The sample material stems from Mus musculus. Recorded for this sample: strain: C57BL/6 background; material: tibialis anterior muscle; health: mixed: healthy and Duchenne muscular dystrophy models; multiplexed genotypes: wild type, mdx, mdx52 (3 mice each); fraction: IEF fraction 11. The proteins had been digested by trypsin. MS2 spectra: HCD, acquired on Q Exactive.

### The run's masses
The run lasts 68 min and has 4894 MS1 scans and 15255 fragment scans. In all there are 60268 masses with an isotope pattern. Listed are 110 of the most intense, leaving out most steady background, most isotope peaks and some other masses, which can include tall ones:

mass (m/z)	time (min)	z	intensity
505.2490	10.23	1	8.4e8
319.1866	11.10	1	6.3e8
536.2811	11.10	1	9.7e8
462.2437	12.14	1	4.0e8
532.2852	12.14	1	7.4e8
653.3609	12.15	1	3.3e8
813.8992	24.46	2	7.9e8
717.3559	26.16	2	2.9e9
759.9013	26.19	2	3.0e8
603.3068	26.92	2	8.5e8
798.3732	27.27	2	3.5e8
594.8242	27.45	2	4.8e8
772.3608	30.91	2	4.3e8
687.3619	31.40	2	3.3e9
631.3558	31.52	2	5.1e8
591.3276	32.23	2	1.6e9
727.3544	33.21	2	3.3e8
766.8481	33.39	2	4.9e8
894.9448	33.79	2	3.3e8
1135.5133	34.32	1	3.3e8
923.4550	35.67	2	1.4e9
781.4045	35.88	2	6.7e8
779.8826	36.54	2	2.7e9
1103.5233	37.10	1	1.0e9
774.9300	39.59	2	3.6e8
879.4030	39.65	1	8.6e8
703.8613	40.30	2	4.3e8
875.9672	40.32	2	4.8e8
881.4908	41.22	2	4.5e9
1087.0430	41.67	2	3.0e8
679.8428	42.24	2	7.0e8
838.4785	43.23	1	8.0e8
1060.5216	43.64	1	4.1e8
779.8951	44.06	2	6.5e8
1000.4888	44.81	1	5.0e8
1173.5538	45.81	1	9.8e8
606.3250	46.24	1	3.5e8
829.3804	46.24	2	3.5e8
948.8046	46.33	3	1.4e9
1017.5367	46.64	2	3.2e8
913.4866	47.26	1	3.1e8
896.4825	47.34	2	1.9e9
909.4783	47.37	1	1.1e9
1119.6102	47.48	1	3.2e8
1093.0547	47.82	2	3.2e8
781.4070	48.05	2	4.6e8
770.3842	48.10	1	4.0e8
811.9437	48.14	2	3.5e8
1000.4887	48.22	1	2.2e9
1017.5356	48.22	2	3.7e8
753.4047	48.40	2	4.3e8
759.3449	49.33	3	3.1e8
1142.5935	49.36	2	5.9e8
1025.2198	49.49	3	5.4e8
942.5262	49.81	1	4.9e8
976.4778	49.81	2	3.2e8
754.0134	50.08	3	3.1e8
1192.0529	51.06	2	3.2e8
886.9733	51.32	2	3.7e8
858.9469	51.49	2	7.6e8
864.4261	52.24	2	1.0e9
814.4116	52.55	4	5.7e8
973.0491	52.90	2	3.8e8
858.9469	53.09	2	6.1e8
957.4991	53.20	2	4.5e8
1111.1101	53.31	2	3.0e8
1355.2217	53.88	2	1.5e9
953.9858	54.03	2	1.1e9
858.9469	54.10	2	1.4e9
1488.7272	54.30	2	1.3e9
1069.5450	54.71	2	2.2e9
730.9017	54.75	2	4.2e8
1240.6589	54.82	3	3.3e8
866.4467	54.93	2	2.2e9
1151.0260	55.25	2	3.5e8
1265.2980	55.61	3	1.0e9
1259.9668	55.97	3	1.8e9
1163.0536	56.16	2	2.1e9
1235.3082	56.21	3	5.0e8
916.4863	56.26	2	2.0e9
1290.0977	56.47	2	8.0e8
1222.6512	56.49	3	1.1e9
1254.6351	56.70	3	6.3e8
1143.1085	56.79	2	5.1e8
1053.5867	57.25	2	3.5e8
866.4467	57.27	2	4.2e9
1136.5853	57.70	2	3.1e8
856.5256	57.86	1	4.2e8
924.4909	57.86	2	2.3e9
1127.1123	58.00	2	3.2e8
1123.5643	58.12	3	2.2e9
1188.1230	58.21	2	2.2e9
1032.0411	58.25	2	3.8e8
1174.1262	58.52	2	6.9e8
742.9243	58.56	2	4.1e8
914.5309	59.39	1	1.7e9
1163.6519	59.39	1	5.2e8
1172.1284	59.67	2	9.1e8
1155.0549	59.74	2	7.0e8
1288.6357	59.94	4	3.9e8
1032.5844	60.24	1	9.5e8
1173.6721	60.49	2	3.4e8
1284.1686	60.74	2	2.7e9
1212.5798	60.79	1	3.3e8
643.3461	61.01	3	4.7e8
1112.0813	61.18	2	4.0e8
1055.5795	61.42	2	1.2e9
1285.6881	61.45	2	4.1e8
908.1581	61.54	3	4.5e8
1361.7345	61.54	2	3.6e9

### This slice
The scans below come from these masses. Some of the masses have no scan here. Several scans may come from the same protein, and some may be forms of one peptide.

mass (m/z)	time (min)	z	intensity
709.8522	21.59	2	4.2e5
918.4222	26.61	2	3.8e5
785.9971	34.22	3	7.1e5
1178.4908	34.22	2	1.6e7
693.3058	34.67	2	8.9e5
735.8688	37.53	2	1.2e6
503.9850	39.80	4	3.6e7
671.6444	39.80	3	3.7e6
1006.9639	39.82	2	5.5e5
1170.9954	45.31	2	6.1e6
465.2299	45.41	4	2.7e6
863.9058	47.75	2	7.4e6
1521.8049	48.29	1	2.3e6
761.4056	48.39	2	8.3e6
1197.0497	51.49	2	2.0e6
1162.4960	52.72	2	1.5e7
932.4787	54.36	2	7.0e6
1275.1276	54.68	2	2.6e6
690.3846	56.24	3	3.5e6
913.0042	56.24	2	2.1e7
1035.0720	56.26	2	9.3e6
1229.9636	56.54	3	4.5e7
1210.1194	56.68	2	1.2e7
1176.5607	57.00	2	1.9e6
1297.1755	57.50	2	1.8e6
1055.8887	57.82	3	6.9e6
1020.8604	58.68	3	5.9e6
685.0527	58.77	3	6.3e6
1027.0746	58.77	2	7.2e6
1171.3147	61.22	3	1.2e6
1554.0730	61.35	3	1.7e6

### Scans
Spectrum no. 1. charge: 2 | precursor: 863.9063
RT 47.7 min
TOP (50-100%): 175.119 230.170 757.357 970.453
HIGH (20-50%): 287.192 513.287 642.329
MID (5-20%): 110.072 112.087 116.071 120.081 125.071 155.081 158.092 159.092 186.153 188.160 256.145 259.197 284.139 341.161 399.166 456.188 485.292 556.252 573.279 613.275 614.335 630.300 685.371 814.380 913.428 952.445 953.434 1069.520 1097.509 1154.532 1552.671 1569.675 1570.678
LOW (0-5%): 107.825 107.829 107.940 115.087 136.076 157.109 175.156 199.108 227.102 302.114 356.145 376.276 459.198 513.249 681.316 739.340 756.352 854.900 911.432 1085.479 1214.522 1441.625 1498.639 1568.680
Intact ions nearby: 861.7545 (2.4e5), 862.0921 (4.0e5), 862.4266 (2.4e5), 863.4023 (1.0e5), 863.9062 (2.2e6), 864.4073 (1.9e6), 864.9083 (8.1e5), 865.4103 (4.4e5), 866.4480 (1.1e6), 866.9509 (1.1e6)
Best hit: [+229.1629]-GPEEDGPWGPWDR
How sure: 0.99
Protein: Striated muscle-specific serine/threonine-protein kinase (Speg, Q62407)
Identified fragments: 112.087 R-NH3 immonium, 155.081 GP internal, 157.109 y1-H2O, 158.092 y1-NH3, 159.092 W immonium, 175.119 y1, 199.108 PE-CO internal, 227.102 PE internal, 230.170 intact tag, 256.145 PW-CO internal, 259.197 a1, 284.139 PW internal, 287.192 b1, 302.114 WD internal, 341.161 GPW internal, 356.145 PEE internal, 399.166 PWD internal, 456.188 DGPW internal, 459.198 y3-NH3, 485.292 a3, 513.287 b3, 556.252 y4-NH3, 573.279 y4, 613.275 y5-NH3, 614.335 a4, 630.300 y5, 642.329 b4, 739.340 b5-H2O, 757.357 b5, 814.380 b6, 854.900 precursor-H2O^2, 911.432 b7, 913.428 y7, 952.445 y8-H2O, 953.434 y8-NH3, 970.453 y8, 1069.520 a8, 1085.479 y9, 1097.509 b8, 1154.532 b9, 1214.522 y10

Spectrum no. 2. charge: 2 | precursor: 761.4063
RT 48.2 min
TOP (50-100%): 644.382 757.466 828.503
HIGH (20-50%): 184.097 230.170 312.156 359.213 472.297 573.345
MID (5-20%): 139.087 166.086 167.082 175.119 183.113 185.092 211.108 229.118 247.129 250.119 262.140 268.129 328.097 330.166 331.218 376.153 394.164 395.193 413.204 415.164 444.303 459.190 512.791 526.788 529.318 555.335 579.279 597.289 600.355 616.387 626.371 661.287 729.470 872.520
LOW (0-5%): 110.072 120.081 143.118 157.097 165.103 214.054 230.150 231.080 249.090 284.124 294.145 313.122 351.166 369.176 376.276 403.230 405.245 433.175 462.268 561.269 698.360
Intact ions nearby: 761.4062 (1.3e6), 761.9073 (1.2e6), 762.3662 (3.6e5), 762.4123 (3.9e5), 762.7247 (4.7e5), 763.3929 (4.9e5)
Best hit: [+229.1629]-EITALAPSTM[+15.9949]EI at M+1
How sure: 0.90
Next best: [+229.1629]-EITALAP[+15.9949]STMEI at M+1 (confidence 0.05)
The fragments leave the site open.
Protein: a variant or close relative of Actin, cytoplasmic 2 (Actg1, P63260)
Identified fragments, assuming the first: 157.097 PS-CO internal, 167.082 PS-H2O internal, 185.092 PS internal, 230.170 intact tag, 231.080 TM[+15.9949]-H2O internal, 249.090 TM[+15.9949] internal, 331.218 a1, 359.213 b1, 433.175 PSTM[+15.9949] internal, 444.303 a2, 472.297 b2, 555.335 b3-H2O, 573.345 b3, 616.387 a4, 626.371 b4-H2O, 644.382 b4, 729.470 a5, 757.466 b5, 828.503 b6

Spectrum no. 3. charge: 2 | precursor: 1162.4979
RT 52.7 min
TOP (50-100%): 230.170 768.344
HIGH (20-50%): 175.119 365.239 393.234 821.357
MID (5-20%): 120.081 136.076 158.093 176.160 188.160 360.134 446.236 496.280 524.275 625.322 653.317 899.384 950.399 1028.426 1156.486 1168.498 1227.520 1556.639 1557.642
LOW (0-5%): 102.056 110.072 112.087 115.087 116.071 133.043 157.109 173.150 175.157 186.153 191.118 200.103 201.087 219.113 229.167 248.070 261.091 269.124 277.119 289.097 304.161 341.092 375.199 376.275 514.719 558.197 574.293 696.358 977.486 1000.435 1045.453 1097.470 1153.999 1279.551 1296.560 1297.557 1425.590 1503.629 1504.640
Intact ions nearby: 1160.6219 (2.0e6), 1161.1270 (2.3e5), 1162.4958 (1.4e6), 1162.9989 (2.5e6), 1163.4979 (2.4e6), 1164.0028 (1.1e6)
Best hit: [+229.1629]-YMEDMEQAFESC[+57.0215]QAAER
How sure: 0.99
Protein: Protein kinase C and casein kinase II substrate protein 3 (Pacsin3, Q99JB8)
Identified fragments: 102.056 E immonium, 112.087 R-NH3 immonium, 120.081 F immonium, 133.043 C(cam) immonium, 136.076 Y immonium, 157.109 y1-H2O, 158.093 y1-NH3, 175.119 y1, 191.118 AF-CO internal, 200.103 QA internal, 201.087 AE internal, 219.113 AF internal, 230.170 intact tag, 248.070 SC[+57.0215] internal, 261.091 ME internal, 277.119 FE internal, 289.097 C[+57.0215]Q internal, 304.161 y2, 360.134 C[+57.0215]QA internal, 365.239 a1, 375.199 y3, 393.234 b1, 446.236 y4, 496.280 a2, 524.275 b2, 574.293 y5, 625.322 a3, 653.317 b3, 768.344 b4, 821.357 y7, 899.384 b5, 950.399 y8, 1000.435 a6, 1028.426 b6, 1097.470 y9, 1156.486 b7, 1168.498 y10, 1227.520 b8, 1296.560 y11, 1297.557 y11 isotope, 1503.629 b10, 1504.640 b10 isotope, 1556.639 y13, 1557.642 y13 isotope

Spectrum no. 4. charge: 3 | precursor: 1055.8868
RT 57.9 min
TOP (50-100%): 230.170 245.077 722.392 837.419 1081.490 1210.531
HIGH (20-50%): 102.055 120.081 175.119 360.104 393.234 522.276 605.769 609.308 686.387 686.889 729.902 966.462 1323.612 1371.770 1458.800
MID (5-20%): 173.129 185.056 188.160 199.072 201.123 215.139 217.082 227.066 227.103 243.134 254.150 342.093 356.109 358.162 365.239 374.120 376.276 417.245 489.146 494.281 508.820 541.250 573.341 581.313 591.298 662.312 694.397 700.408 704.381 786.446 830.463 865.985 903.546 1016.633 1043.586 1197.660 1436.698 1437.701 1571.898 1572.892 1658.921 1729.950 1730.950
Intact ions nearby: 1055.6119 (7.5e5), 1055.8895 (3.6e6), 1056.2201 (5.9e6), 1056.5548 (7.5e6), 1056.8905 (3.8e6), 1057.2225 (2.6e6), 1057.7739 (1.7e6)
Best hit: [+229.1629]-YESIDEDELLASLSPEELK[+229.1629]ELER
How sure: 0.99
Protein: Leiomodin-2 (Lmod2, Q3UHZ5)
Identified fragments: 102.055 E immonium, 173.129 SI-CO internal, 175.119 y1, 199.072 ES-H2O internal, 201.123 SI internal, 215.139 EL-CO internal, 217.082 ES internal, 227.066 DE-H2O internal, 227.103 PE internal, 230.170 intact tag, 243.134 EL internal, 245.077 DE internal, 342.093 DED-H2O internal, 356.109 EDE-H2O internal, 358.162 IDE internal, 360.104 DED internal, 365.239 a1, 374.120 EDE internal, 393.234 b1, 417.245 y3, 489.146 DEDE internal, 494.281 a2, 508.820 y6^2, 522.276 b2, 573.341 y7^2, 581.313 a3, 591.298 b3-H2O, 609.308 b3, 686.387 y9^2, 686.889 y9^2 isotope, 694.397 a4, 704.381 b4-H2O, 722.392 b4, 729.902 y10^2, 786.446 y11^2, 837.419 b5, 903.546 y5, 966.462 b6, 1016.633 y6, 1081.490 b7, 1210.531 b8, 1323.612 b9, 1371.770 y9, 1436.698 b10, 1437.701 b10 isotope, 1458.800 y10, 1571.898 y11, 1572.892 y11 isotope, 1658.921 y12, 1729.950 y13, 1730.950 y13 isotope

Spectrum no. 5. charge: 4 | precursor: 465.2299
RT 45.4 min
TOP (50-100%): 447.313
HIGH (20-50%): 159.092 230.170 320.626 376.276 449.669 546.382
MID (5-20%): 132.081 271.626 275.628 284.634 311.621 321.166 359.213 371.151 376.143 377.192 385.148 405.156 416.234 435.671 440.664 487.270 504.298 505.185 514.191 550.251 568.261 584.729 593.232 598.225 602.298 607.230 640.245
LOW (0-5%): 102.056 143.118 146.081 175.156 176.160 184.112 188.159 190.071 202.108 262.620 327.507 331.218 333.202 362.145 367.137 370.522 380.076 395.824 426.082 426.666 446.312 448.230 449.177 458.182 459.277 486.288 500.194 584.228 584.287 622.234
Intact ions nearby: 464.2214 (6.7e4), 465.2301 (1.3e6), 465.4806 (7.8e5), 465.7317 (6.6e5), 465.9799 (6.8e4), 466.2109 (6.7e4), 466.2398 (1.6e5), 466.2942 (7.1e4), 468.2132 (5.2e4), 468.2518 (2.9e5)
Best hit: [+229.1629]-EGADEEEWVVAK[+229.1629] + a calcium ion in place of two protons (+37.947 Da) (site open)
How sure: 0.90
Protein: EH domain-containing protein 4 (Ehd4, Q9EQP2)
Identified fragments: 102.056 E immonium, 159.092 W immonium, 230.170 intact tag, 331.218 a1, 359.213 b1, 376.276 y1, 416.234 b2, 447.313 y2, 459.277 a3, 487.270 b3, 546.382 y3, 622.234 b4-H2O, 640.245 b4

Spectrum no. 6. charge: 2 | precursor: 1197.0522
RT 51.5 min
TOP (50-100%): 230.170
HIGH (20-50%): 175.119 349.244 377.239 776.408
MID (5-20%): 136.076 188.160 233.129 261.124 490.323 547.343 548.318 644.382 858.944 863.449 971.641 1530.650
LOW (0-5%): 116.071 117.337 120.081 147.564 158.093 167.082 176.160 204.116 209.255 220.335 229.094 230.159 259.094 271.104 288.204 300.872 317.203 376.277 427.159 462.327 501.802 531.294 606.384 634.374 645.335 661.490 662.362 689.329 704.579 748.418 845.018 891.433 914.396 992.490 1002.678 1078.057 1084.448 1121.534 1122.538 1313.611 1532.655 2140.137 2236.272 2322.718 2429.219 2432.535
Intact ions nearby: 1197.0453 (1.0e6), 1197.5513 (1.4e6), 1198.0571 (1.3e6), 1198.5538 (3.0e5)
Best hit: [+229.1629]-FLGSNDEEMSYDNNPYIR
How sure: 0.99
Protein: Collagen alpha-1(V) chain (Col5a1, O88207)
Identified fragments: 120.081 F immonium, 136.076 Y immonium, 158.093 y1-NH3, 175.119 y1, 229.094 NN internal, 230.170 intact tag, 233.129 PY-CO internal, 259.094 EE internal, 261.124 PY internal, 288.204 y2, 349.244 a1, 377.239 b1, 462.327 a2, 490.323 b2, 531.294 y4-NH3, 547.343 b3, 548.318 y4, 606.384 a4, 634.374 b4, 645.335 y5-NH3, 662.362 y5, 748.418 b5, 776.408 y6, 863.449 b6, 891.433 y7, 992.490 b7, 1121.534 b8, 1122.538 b8 isotope, 1530.650 y12

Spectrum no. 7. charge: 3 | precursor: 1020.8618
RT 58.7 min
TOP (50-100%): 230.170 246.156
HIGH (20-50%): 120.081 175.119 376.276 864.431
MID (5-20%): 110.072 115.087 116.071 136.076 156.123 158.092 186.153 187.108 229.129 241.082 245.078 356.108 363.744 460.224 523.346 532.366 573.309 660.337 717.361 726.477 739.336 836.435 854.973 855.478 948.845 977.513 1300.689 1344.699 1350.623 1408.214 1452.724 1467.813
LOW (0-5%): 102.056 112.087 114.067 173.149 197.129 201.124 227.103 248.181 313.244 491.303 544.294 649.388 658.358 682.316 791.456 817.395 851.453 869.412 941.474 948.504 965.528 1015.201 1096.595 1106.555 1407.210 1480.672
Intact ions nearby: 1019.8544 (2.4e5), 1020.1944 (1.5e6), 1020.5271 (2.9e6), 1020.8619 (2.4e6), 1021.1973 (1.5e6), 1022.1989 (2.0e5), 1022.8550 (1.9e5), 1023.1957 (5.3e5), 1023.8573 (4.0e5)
Best hit: [+229.1629]-DK[+100.0160]SGFIEEDELGSILK[+229.1629]GFSSDAR at M+2
How sure: 0.90
Protein: Parvalbumin alpha (Pvalb, P32848)
Identified fragments: 102.056 E immonium, 112.087 R-NH3 immonium, 120.081 F immonium, 158.092 y1-NH3, 175.119 y1, 201.124 SI internal, 229.129 y2-NH3, 230.170 intact tag, 245.078 ED internal, 246.156 y2, 573.309 b2, 649.388 K[+229.1629]GFS internal, 660.337 b3, 682.316 y6, 717.361 b4, 739.336 y7, 836.435 a5, 854.973 y14^2, 855.478 y14^2 isotope, 864.431 b5, 977.513 b6, 1096.595 y8, 1106.555 b7, 1350.623 b9, 1407.210 b21^2

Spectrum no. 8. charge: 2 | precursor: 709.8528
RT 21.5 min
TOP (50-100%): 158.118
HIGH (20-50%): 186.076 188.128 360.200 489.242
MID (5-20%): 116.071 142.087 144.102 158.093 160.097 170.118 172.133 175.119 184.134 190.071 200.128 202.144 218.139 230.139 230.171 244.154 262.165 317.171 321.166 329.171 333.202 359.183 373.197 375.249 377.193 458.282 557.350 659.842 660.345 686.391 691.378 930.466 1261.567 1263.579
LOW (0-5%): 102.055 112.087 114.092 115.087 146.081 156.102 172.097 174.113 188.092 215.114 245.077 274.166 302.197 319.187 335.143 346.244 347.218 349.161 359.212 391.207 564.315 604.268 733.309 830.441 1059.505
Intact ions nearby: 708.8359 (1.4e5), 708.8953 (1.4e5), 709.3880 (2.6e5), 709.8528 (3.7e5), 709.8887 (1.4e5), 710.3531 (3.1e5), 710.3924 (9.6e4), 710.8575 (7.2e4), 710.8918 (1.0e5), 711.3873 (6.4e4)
Best hit: [+229.1629]-K[+100.0160]VEEDEAGGR
How sure: 0.90
Protein: Ubiquitin recognition factor in ER-associated degradation protein 1 (Ufd1, P70362)
Identified fragments: 102.055 E immonium, 112.087 R-NH3 immonium, 158.093 y1-NH3, 175.119 y1, 215.114 y2-NH3, 230.171 intact tag, 360.200 y4, 458.282 b1, 489.242 y5, 557.350 b2, 604.268 y6, 686.391 b3, 733.309 y7, 930.466 b5, 1059.505 b6

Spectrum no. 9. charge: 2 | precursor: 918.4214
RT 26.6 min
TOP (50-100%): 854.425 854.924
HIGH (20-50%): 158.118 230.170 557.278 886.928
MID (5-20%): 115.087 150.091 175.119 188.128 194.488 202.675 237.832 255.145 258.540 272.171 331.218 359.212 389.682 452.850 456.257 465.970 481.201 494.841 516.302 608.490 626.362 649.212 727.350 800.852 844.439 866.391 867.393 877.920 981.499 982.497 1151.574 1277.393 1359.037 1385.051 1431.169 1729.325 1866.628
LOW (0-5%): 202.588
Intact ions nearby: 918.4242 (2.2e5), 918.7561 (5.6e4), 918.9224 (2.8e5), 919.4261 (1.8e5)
Best hit: [+229.1629]-EM[+15.9949]DM[+15.9949]SPEEVAPSPR
How sure: 0.85
Protein: E3 ubiquitin-protein ligase TRIM32 (Trim32, Q8CH72)
Identified fragments: 175.119 y1, 230.170 intact tag, 255.145 y2-NH3, 272.171 y2, 331.218 a1, 359.212 b1, 456.257 y4, 557.278 b3-CH4SO, 626.362 y6, 981.499 y9, 982.497 y9 isotope, 1151.574 y11-CH4SO

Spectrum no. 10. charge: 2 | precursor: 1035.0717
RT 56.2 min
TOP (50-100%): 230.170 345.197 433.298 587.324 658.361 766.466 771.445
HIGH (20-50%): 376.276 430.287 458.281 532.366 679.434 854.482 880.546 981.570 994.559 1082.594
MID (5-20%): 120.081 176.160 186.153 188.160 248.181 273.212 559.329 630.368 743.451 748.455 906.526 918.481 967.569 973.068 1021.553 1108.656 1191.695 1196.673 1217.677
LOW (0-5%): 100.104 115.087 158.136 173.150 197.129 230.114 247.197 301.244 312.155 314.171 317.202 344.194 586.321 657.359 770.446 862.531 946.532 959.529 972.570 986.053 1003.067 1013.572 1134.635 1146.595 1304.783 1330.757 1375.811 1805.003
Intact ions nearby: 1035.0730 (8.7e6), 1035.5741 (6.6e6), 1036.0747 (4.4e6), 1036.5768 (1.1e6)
Best hit: [+229.1629]-DLEALM[+15.9949]LDRSFVGK[+229.1629] at M+1
How sure: 0.90
Protein: Phosphoglucomutase-1 (Pgm1, Q9D0F9)
Identified fragments: 120.081 F immonium, 230.170 intact tag, 314.171 LEA internal, 317.202 a1, 345.197 b1, 376.276 y1, 430.287 a2, 433.298 y2, 458.281 b2, 532.366 y3, 559.329 a3, 587.324 b3, 630.368 a4, 658.361 b4, 679.434 y4, 743.451 a5, 748.455 y5-H2O, 766.466 y5, 771.445 b5, 854.482 b6-CH4SO, 918.481 b6, 967.569 b7-CH4SO, 1082.594 b8-CH4SO, 1146.595 b8

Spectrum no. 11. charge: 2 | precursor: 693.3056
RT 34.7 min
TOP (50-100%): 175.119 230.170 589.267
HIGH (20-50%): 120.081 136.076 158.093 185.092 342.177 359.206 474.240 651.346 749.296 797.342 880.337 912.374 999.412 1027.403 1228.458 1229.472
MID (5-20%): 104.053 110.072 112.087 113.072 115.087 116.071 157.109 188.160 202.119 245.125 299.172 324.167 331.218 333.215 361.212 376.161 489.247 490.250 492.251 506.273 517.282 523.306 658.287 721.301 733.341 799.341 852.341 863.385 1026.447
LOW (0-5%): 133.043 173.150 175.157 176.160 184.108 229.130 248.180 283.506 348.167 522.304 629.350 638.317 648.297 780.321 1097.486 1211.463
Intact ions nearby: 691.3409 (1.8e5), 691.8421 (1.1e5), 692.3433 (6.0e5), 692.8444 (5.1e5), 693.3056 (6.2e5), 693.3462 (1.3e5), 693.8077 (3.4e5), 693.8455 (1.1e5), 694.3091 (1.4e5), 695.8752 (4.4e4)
Best hit: [+229.1629]-EDDC[+57.0215]MFPSR
How sure: 0.99
Protein: Protein O-glucosyltransferase 1 (Poglut1, Q8BYB9)
Identified fragments: 104.053 M immonium, 112.087 R-NH3 immonium, 120.081 F immonium, 133.043 C(cam) immonium, 157.109 y1-H2O, 158.093 y1-NH3, 175.119 y1, 185.092 PS internal, 230.170 intact tag, 245.125 y2-NH3, 331.218 a1, 342.177 y3-NH3, 474.240 b2, 489.247 y4-NH3, 506.273 y4, 589.267 b3, 721.301 a4, 749.296 b4, 780.321 y6-NH3, 797.342 y6, 852.341 a5, 880.337 b5, 912.374 y7, 999.412 a6, 1027.403 b6

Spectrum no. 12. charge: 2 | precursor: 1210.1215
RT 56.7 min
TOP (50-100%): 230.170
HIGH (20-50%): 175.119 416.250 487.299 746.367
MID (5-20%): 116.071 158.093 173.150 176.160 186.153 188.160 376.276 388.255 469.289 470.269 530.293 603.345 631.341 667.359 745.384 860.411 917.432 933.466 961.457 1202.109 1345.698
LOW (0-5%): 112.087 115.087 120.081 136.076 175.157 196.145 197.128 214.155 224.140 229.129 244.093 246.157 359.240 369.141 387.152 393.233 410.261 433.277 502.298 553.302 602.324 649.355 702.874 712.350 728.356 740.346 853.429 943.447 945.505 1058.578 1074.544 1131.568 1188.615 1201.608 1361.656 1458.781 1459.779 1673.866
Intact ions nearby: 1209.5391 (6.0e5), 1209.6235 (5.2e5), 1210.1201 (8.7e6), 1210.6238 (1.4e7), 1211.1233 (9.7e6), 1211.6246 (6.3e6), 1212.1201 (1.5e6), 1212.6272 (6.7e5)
Best hit: [+229.1629]-WNTDNTLGTEITVE[+14.0157]DQLAR
How sure: 0.90
Protein: Non-selective voltage-gated ion channel VDAC1 (Vdac1, Q60932)
Identified fragments: 112.087 R-NH3 immonium, 158.093 y1-NH3, 175.119 y1, 229.129 y2-NH3, 230.170 intact tag, 244.093 DQ internal, 246.157 y2, 359.240 y3, 369.141 E[+14.0157]DQ-H2O internal, 387.152 E[+14.0157]DQ internal, 388.255 a1, 416.250 b1, 469.289 y4-H2O, 470.269 y4-NH3, 487.299 y4, 502.298 a2, 530.293 b2, 602.324 y5, 603.345 a3, 631.341 b3, 728.356 b4-H2O, 745.384 y6, 746.367 b4, 860.411 b5, 933.466 a6, 943.447 b6-H2O, 945.505 y8, 961.457 b6, 1058.578 y9, 1074.544 b7, 1131.568 b8, 1201.608 precursor-NH3^2, 1202.109 precursor-NH3^2 isotope, 1345.698 y12, 1361.656 b10, 1458.781 y13, 1459.779 y13 isotope, 1673.866 y15

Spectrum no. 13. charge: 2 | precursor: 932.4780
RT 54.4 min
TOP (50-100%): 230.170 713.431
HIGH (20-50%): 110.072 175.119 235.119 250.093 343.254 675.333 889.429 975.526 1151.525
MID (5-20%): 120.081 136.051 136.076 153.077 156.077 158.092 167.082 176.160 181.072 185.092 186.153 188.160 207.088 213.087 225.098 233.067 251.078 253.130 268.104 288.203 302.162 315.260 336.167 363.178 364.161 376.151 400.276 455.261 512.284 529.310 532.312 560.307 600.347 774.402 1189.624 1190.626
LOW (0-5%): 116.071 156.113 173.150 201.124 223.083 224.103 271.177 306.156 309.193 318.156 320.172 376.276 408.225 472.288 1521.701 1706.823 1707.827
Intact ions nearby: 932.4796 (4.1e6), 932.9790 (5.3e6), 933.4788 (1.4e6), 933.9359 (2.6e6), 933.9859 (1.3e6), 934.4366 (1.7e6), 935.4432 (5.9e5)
Best hit: [+229.1629]-LGC[+57.0215]DVDFDIAGPSIR
How sure: 0.99
Protein: Non-selective voltage-gated ion channel VDAC1 (Vdac1, Q60932)
Identified fragments: 120.081 F immonium, 158.092 y1-NH3, 167.082 PS-H2O internal, 175.119 y1, 185.092 PS internal, 201.124 SI internal, 230.170 intact tag, 271.177 y2-NH3, 288.203 y2, 315.260 a1, 343.254 b1, 400.276 b2, 455.261 y4-NH3, 472.288 y4, 512.284 y5-NH3, 529.310 y5, 532.312 a3, 560.307 b3, 600.347 y6, 675.333 b4, 713.431 y7, 774.402 b5, 889.429 b6, 975.526 y9, 1151.525 b8, 1189.624 y11, 1190.626 y11 isotope, 1521.701 y14

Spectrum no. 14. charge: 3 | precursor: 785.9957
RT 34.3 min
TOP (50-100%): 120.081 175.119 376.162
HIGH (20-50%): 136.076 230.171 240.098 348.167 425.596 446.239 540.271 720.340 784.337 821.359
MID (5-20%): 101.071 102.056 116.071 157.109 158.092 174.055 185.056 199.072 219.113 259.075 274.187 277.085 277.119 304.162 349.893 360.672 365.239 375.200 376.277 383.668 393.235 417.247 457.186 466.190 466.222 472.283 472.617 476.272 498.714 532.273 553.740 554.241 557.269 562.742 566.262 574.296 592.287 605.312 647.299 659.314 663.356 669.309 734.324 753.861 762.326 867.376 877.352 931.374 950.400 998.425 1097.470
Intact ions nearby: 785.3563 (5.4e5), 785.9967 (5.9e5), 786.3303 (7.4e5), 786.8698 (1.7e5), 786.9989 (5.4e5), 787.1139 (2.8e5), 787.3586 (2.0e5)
Relative to scan 3, this peptide measures about 31.98 Da heavier. Recurring here: that scan's y1, y2, y3, y4, y5, y7, y8 and y9. Shifted by that mass: scan 3's b5 to 931.374.
Best hit: [+229.1629]-YM[+15.9949]EDM[+15.9949]EQAFESC[+57.0215]QAAER
How sure: 0.99
Protein: Protein kinase C and casein kinase II substrate protein 3 (Pacsin3, Q99JB8)
Identified fragments: 101.071 Q immonium, 102.056 E immonium, 120.081 F immonium, 136.076 Y immonium, 157.109 y1-H2O, 158.092 y1-NH3, 175.119 y1, 219.113 AF internal, 230.171 intact tag, 259.075 M[+15.9949]E-H2O internal, 277.085 M[+15.9949]E internal, 277.119 FE internal, 304.162 y2, 365.239 a1, 375.200 y3, 393.235 b1, 446.239 y4, 476.272 b2-CH4SO, 540.271 b2, 557.269 y5-NH3, 574.296 y5, 605.312 b3-CH4SO, 669.309 b3, 720.340 b4-CH4SO, 734.324 y6, 784.337 b4, 821.359 y7, 867.376 b5-CH4SO, 931.374 b5, 950.400 y8, 1097.470 y9

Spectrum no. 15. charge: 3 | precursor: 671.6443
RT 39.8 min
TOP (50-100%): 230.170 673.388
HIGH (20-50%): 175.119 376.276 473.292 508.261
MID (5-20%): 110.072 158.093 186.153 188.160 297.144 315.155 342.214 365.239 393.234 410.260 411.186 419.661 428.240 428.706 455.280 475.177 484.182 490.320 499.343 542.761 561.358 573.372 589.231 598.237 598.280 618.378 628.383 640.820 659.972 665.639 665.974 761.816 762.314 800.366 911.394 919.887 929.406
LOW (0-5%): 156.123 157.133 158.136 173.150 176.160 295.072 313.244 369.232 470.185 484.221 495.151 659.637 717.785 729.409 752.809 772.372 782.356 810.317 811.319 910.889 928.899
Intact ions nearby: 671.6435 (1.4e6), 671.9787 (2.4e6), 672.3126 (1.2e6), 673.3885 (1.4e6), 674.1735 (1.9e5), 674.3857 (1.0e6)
Best hit: [+229.1629]-YDYEEVEAEGANK[+229.1629] plus a calcium ion in place of two protons (+37.947 Da), site not determined
How sure: 0.90
Protein: Phosphoglucomutase-1 (Pgm1, Q9D0F9)
Identified fragments: 230.170 intact tag, 365.239 a1, 376.276 y1, 393.234 b1, 473.292 y2-NH3, 484.221 y7-H2O^2, 490.320 y2, 508.261 b2, 542.761 y8^2, 561.358 y3, 598.280 y9-H2O^2, 618.378 y4, 665.639 precursor-H2O^3, 665.974 precursor-NH3^3, 729.409 y5-H2O, 772.372 a4, 782.356 b4-H2O, 800.366 b4, 911.394 b5-H2O, 929.406 b5

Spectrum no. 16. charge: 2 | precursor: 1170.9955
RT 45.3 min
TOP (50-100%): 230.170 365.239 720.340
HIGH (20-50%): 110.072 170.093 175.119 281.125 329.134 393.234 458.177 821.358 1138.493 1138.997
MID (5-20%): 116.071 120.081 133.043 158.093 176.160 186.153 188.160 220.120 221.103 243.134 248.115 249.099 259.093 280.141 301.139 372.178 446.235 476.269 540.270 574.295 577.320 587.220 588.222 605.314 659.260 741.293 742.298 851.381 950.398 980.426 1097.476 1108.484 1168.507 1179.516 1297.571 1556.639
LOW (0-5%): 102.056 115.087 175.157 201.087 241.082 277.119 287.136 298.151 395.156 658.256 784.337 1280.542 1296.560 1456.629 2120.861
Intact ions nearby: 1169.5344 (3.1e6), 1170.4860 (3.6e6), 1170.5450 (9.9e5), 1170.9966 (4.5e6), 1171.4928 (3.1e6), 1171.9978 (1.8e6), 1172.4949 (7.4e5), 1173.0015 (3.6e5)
Best hit: [+229.1629]-YM[+15.9949]EDMEQAFESC[+57.0215]QAAER at M+1
How sure: 0.99
Protein: Protein kinase C and casein kinase II substrate protein 3 (Pacsin3, Q99JB8)
Identified fragments: 102.056 E immonium, 120.081 F immonium, 133.043 C(cam) immonium, 158.093 y1-NH3, 175.119 y1, 230.170 intact tag, 287.136 y2-NH3, 365.239 a1, 393.234 b1, 446.235 y4, 476.269 b2-CH4SO, 540.270 b2, 574.295 y5, 605.314 b3-CH4SO, 720.340 b4-CH4SO, 784.337 b4, 821.358 y7, 851.381 b5-CH4SO, 950.398 y8, 980.426 b6-CH4SO, 1097.476 y9, 1108.484 b7-CH4SO, 1138.493 precursor-CH4SO^2, 1138.997 precursor-CH4SO^2 isotope, 1168.507 y10, 1179.516 b8-CH4SO, 1296.560 y11, 1297.571 y11 isotope, 1556.639 y13

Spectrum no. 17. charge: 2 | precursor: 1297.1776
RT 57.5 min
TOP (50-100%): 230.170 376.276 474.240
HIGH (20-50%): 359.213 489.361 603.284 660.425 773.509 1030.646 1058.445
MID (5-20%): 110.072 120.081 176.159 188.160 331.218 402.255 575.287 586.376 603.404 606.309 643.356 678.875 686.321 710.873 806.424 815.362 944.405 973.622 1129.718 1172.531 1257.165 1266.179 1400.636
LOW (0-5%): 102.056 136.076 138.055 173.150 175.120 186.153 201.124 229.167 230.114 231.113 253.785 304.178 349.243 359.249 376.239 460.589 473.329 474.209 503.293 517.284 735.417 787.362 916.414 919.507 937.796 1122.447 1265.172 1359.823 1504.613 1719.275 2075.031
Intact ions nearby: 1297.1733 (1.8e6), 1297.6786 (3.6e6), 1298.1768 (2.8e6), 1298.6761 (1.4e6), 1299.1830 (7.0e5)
Best hit: [+229.1629]-EDEM[+15.9949]EENLTQVGSILGNLK[+229.1629]
How sure: 0.99
Protein: Synaptosomal-associated protein 23 (Snap23, O09044)
Identified fragments: 102.056 E immonium, 201.124 SI internal, 230.114 TQ internal, 230.170 intact tag, 331.218 a1, 359.213 b1, 359.249 y1-NH3, 376.276 y1, 474.240 b2, 489.361 y2, 575.287 a3, 586.376 y3-NH3, 603.284 b3, 603.404 y3, 660.425 y4, 686.321 b4-CH4SO, 773.509 y5, 815.362 b5-CH4SO, 944.405 b6-CH4SO, 973.622 y7, 1030.646 y8, 1058.445 b7-CH4SO, 1122.447 b7, 1129.718 y9, 1265.172 precursor-CH4SO^2, 1400.636 b10-CH4SO

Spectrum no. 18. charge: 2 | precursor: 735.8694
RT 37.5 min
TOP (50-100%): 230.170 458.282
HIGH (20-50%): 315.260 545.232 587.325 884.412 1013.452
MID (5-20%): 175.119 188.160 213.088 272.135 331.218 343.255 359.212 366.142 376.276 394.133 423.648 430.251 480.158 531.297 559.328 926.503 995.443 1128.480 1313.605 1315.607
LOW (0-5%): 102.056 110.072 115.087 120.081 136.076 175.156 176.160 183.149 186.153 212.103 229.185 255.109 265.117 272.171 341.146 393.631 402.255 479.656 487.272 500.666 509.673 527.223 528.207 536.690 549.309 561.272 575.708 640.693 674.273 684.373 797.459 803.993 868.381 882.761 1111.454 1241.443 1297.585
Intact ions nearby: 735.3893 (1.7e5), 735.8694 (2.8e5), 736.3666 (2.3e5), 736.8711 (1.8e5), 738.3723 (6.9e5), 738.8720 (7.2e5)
Best hit: [+229.1629]-IDEPLEGSED[-18.0106]R
How sure: 0.90
Protein: Heterogeneous nuclear ribonucleoprotein K (Hnrnpk, P61979)
Identified fragments: 102.056 E immonium, 175.119 y1, 230.170 intact tag, 255.109 y2-NH3, 272.135 y2, 315.260 a1, 343.255 b1, 458.282 b2, 527.223 y5-H2O, 528.207 y5-NH3, 545.232 y5, 559.328 a3, 587.325 b3, 674.273 y6, 684.373 b4, 797.459 b5, 884.412 y8, 926.503 b6, 995.443 y9-H2O, 1013.452 y9, 1111.454 y10-NH3, 1128.480 y10

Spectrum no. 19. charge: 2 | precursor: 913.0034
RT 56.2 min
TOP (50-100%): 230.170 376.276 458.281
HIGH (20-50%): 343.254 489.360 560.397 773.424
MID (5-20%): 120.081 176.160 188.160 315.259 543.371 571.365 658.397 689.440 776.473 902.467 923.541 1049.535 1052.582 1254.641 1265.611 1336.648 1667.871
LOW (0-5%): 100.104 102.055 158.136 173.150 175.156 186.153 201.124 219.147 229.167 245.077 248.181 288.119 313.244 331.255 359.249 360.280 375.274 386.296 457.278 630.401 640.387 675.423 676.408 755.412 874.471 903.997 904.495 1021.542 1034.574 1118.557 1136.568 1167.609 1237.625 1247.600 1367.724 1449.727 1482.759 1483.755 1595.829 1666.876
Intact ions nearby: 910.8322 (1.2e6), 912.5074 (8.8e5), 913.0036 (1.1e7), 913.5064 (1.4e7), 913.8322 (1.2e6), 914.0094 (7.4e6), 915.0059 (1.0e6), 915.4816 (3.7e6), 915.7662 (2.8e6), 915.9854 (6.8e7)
Best hit: [+229.1629]-LDISDEFSEAIK[+229.1629]
How sure: 0.99
Protein: EH domain-containing protein 4 (Ehd4, Q9EQP2)
Identified fragments: 102.055 E immonium, 120.081 F immonium, 201.124 IS internal, 230.170 intact tag, 245.077 DE internal, 288.119 SEA internal, 315.259 a1, 343.254 b1, 359.249 y1-NH3, 376.276 y1, 458.281 b2, 489.360 y2, 543.371 a3, 560.397 y3, 571.365 b3, 630.401 a4, 640.387 b4-H2O, 658.397 b4, 689.440 y4, 755.412 b5-H2O, 773.424 b5, 776.473 y5, 874.471 a6, 902.467 b6, 903.997 precursor-H2O^2, 904.495 precursor-NH3^2, 923.541 y6, 1021.542 a7, 1034.574 y7-H2O, 1049.535 b7, 1052.582 y7, 1118.557 b8-H2O, 1136.568 b8, 1167.609 y8, 1237.625 y9-NH3, 1247.600 b9-H2O, 1254.641 y9, 1265.611 b9, 1336.648 b10, 1367.724 y10, 1449.727 b11, 1482.759 y11, 1483.755 y11 isotope

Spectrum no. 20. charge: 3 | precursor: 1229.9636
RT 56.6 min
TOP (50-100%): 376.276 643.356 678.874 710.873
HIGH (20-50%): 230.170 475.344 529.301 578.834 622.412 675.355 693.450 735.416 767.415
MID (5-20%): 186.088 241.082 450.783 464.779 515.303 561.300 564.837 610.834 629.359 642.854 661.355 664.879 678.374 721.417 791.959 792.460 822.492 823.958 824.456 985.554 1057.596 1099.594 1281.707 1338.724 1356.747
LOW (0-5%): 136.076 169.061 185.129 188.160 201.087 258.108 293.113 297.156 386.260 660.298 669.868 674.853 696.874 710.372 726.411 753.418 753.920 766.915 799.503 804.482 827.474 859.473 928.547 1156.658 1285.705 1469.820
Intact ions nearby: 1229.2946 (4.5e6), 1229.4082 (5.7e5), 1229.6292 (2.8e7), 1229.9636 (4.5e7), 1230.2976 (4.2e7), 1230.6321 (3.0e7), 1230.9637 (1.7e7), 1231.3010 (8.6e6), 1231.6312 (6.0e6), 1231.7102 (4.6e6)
Best hit: [+229.1629]-C[+57.0215]VDVRPGYC[+57.0215]YTALANGRC[+57.0215]SNQLPQSITK[+229.1629] at M+1
How sure: 0.20
Next best: [+229.1629]-ADEWLMK[+229.1629]NMDPLNDN[+0.9840]IATLLHQSSDK[+229.1629] (confidence 0.15); [+229.1629]-ADEWLMK[+229.1629]NMDPLN[+0.9840]DNIATLLHQSSDK[+229.1629] (confidence 0.05); [+229.1629]-ADEWLMK[+229.1629]NMDPLNDNIATLLHQSSDK[+229.1629] at M+1 (confidence 0.05)
Identified fragments, assuming the first: 136.076 Y immonium, 230.170 intact tag, 376.276 y1, 660.298 b9-NH3^2, 859.473 b5

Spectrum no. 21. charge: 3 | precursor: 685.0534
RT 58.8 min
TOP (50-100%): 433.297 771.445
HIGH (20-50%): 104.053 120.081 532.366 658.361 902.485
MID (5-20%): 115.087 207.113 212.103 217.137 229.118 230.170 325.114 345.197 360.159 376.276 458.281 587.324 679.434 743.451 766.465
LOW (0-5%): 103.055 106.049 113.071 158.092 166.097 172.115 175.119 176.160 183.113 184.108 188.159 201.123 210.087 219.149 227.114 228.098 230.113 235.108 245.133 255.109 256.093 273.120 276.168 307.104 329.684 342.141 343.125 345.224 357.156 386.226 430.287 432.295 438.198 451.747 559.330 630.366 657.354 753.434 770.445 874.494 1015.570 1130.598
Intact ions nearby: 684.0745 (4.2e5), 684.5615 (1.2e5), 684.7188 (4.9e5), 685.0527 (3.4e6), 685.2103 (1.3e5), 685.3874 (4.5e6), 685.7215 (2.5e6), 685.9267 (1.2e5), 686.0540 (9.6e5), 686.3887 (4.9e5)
Best hit: [+229.1629]-DLEALMLDRSFVGK[+229.1629] at M+1
How sure: 0.90
Protein: Phosphoglucomutase-1 (Pgm1, Q9D0F9)
Identified fragments: 104.053 M immonium, 120.081 F immonium, 201.123 LD-CO internal, 207.113 SF-CO internal, 217.137 LM-CO internal, 229.118 LD internal, 230.170 intact tag, 235.108 SF internal, 245.133 LM internal, 345.197 b1, 360.159 MLD internal, 376.276 y1, 430.287 a2, 433.297 y2, 458.281 b2, 532.366 y3, 559.330 a3, 587.324 b3, 630.366 a4, 658.361 b4, 679.434 y4, 743.451 a5, 753.434 b5-H2O, 766.465 y5, 771.445 b5, 874.494 a6, 902.485 b6, 1015.570 b7, 1130.598 b8

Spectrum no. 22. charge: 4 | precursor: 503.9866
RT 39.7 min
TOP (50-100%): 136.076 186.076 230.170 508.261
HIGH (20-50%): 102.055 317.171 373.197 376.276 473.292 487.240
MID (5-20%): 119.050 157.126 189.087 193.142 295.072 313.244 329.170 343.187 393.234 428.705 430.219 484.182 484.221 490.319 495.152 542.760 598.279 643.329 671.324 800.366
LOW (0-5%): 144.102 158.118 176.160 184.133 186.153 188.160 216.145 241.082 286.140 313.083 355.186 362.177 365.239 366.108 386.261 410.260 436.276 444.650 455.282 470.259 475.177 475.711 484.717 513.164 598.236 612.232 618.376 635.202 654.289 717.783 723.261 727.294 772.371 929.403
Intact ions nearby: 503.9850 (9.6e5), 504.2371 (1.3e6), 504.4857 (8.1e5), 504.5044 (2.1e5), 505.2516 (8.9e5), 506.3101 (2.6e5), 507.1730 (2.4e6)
Same neutral mass as scan 15, at another charge and at about the same time. A modification may sit on another residue here, which would move the fragments between the two sites. The peaks in common include that scan's b1, b2, b4, b5, y1, y2, y4 and y8^2.
Best hit: [+229.1629]-YDYEEVEAEGANK[+229.1629] with a potassium ion in place of a proton (+37.956 Da) (unlocalised)
How sure: 0.90
Protein: Phosphoglucomutase-1 (Pgm1, Q9D0F9)
Identified fragments: 102.055 E immonium, 136.076 Y immonium, 230.170 intact tag, 365.239 a1, 376.276 y1, 393.234 b1, 473.292 y2-NH3, 484.221 y7-H2O^2, 484.717 y7-NH3^2, 490.319 y2, 508.261 b2, 542.760 y8^2, 598.279 y9-H2O^2, 618.376 y4, 643.329 a3, 671.324 b3, 772.371 a4, 800.366 b4, 929.403 b5

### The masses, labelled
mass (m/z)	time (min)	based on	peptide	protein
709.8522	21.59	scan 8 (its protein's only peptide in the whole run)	[+229.1629]-K[+100.0160]VEEDEAGGR	Ufd1 (rests on one peptide)
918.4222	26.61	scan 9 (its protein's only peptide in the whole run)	[+229.1629]-EM[+15.9949]DM[+15.9949]SPEEVAPSPR	Trim32 (rests on one peptide)
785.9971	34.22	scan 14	[+229.1629]-YM[+15.9949]EDM[+15.9949]EQAFESC[+57.0215]QAAER	Pacsin3
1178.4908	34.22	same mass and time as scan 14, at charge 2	[+229.1629]-YM[+15.9949]EDM[+15.9949]EQAFESC[+57.0215]QAAER	Pacsin3
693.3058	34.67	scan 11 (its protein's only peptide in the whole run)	[+229.1629]-EDDC[+57.0215]MFPSR	Poglut1 (rests on one peptide)
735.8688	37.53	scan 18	[+229.1629]-IDEPLEGSED[-18.0106]R	Hnrnpk
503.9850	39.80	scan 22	[+229.1629]-YDYEEVEAEGANK[+229.1629] and a potassium ion in place of a proton (+37.956 Da), position not fixed by the fragments	Pgm1
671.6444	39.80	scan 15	[+229.1629]-YDYEEVEAEGANK[+229.1629] with a calcium ion in place of two protons (+37.947 Da) (unlocalised)	Pgm1
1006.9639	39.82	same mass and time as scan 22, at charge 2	[+229.1629]-YDYEEVEAEGANK[+229.1629], carrying a potassium ion in place of a proton (+37.956 Da) at an undetermined site	Pgm1
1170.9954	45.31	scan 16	[+229.1629]-YM[+15.9949]EDMEQAFESC[+57.0215]QAAER at M+1	Pacsin3
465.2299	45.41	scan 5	[+229.1629]-EGADEEEWVVAK[+229.1629] and a calcium ion in place of two protons (+37.947 Da), position not fixed by the fragments	Ehd4
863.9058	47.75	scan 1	[+229.1629]-GPEEDGPWGPWDR	Speg
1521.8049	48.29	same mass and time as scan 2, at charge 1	[+229.1629]-EITALAPSTM[+15.9949]EI at M+1 (site uncertain)	a variant or close relative of Actg1
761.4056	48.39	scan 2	[+229.1629]-EITALAPSTM[+15.9949]EI at M+1 (site uncertain)	a variant or close relative of Actg1
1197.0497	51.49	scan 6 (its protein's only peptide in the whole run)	[+229.1629]-FLGSNDEEMSYDNNPYIR	Col5a1 (rests on one peptide)
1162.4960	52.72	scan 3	[+229.1629]-YMEDMEQAFESC[+57.0215]QAAER	Pacsin3
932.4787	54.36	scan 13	[+229.1629]-LGC[+57.0215]DVDFDIAGPSIR	Vdac1
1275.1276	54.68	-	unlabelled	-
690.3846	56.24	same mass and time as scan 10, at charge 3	[+229.1629]-DLEALM[+15.9949]LDRSFVGK[+229.1629] at M+1	Pgm1
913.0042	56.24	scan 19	[+229.1629]-LDISDEFSEAIK[+229.1629]	Ehd4
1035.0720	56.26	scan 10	[+229.1629]-DLEALM[+15.9949]LDRSFVGK[+229.1629] at M+1	Pgm1
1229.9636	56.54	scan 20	[+229.1629]-C[+57.0215]VDVRPGYC[+57.0215]YTALANGRC[+57.0215]SNQLPQSITK[+229.1629] at M+1 (only a guess)	-
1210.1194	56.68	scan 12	[+229.1629]-WNTDNTLGTEITVE[+14.0157]DQLAR	Vdac1
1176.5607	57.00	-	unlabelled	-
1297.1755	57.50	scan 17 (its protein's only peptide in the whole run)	[+229.1629]-EDEM[+15.9949]EENLTQVGSILGNLK[+229.1629]	Snap23 (rests on one peptide)
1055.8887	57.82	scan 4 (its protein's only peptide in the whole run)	[+229.1629]-YESIDEDELLASLSPEELK[+229.1629]ELER	Lmod2 (rests on one peptide)
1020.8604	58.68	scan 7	[+229.1629]-DK[+100.0160]SGFIEEDELGSILK[+229.1629]GFSSDAR at M+2	Pvalb
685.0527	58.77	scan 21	[+229.1629]-DLEALMLDRSFVGK[+229.1629] at M+1	Pgm1
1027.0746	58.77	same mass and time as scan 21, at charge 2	[+229.1629]-DLEALMLDRSFVGK[+229.1629] at M+1	Pgm1
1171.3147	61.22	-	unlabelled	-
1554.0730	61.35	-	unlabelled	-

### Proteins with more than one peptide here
- Scans 5 and 19: 2 peptides of EH domain-containing protein 4 (Ehd4, Q9EQP2). These scans cover residues 197-208 and 435-446 of its 541 residues.
- Scans 10, 15, 21 and 22: 2 peptides of Phosphoglucomutase-1 (Pgm1, Q9D0F9). These scans cover residues 428-440 and 444-457 of its 562 residues.
- Scans 12 and 13: 2 peptides of Non-selective voltage-gated ion channel VDAC1 (Vdac1, Q60932). These scans cover residues 88-106 and 138-152 of its 296 residues.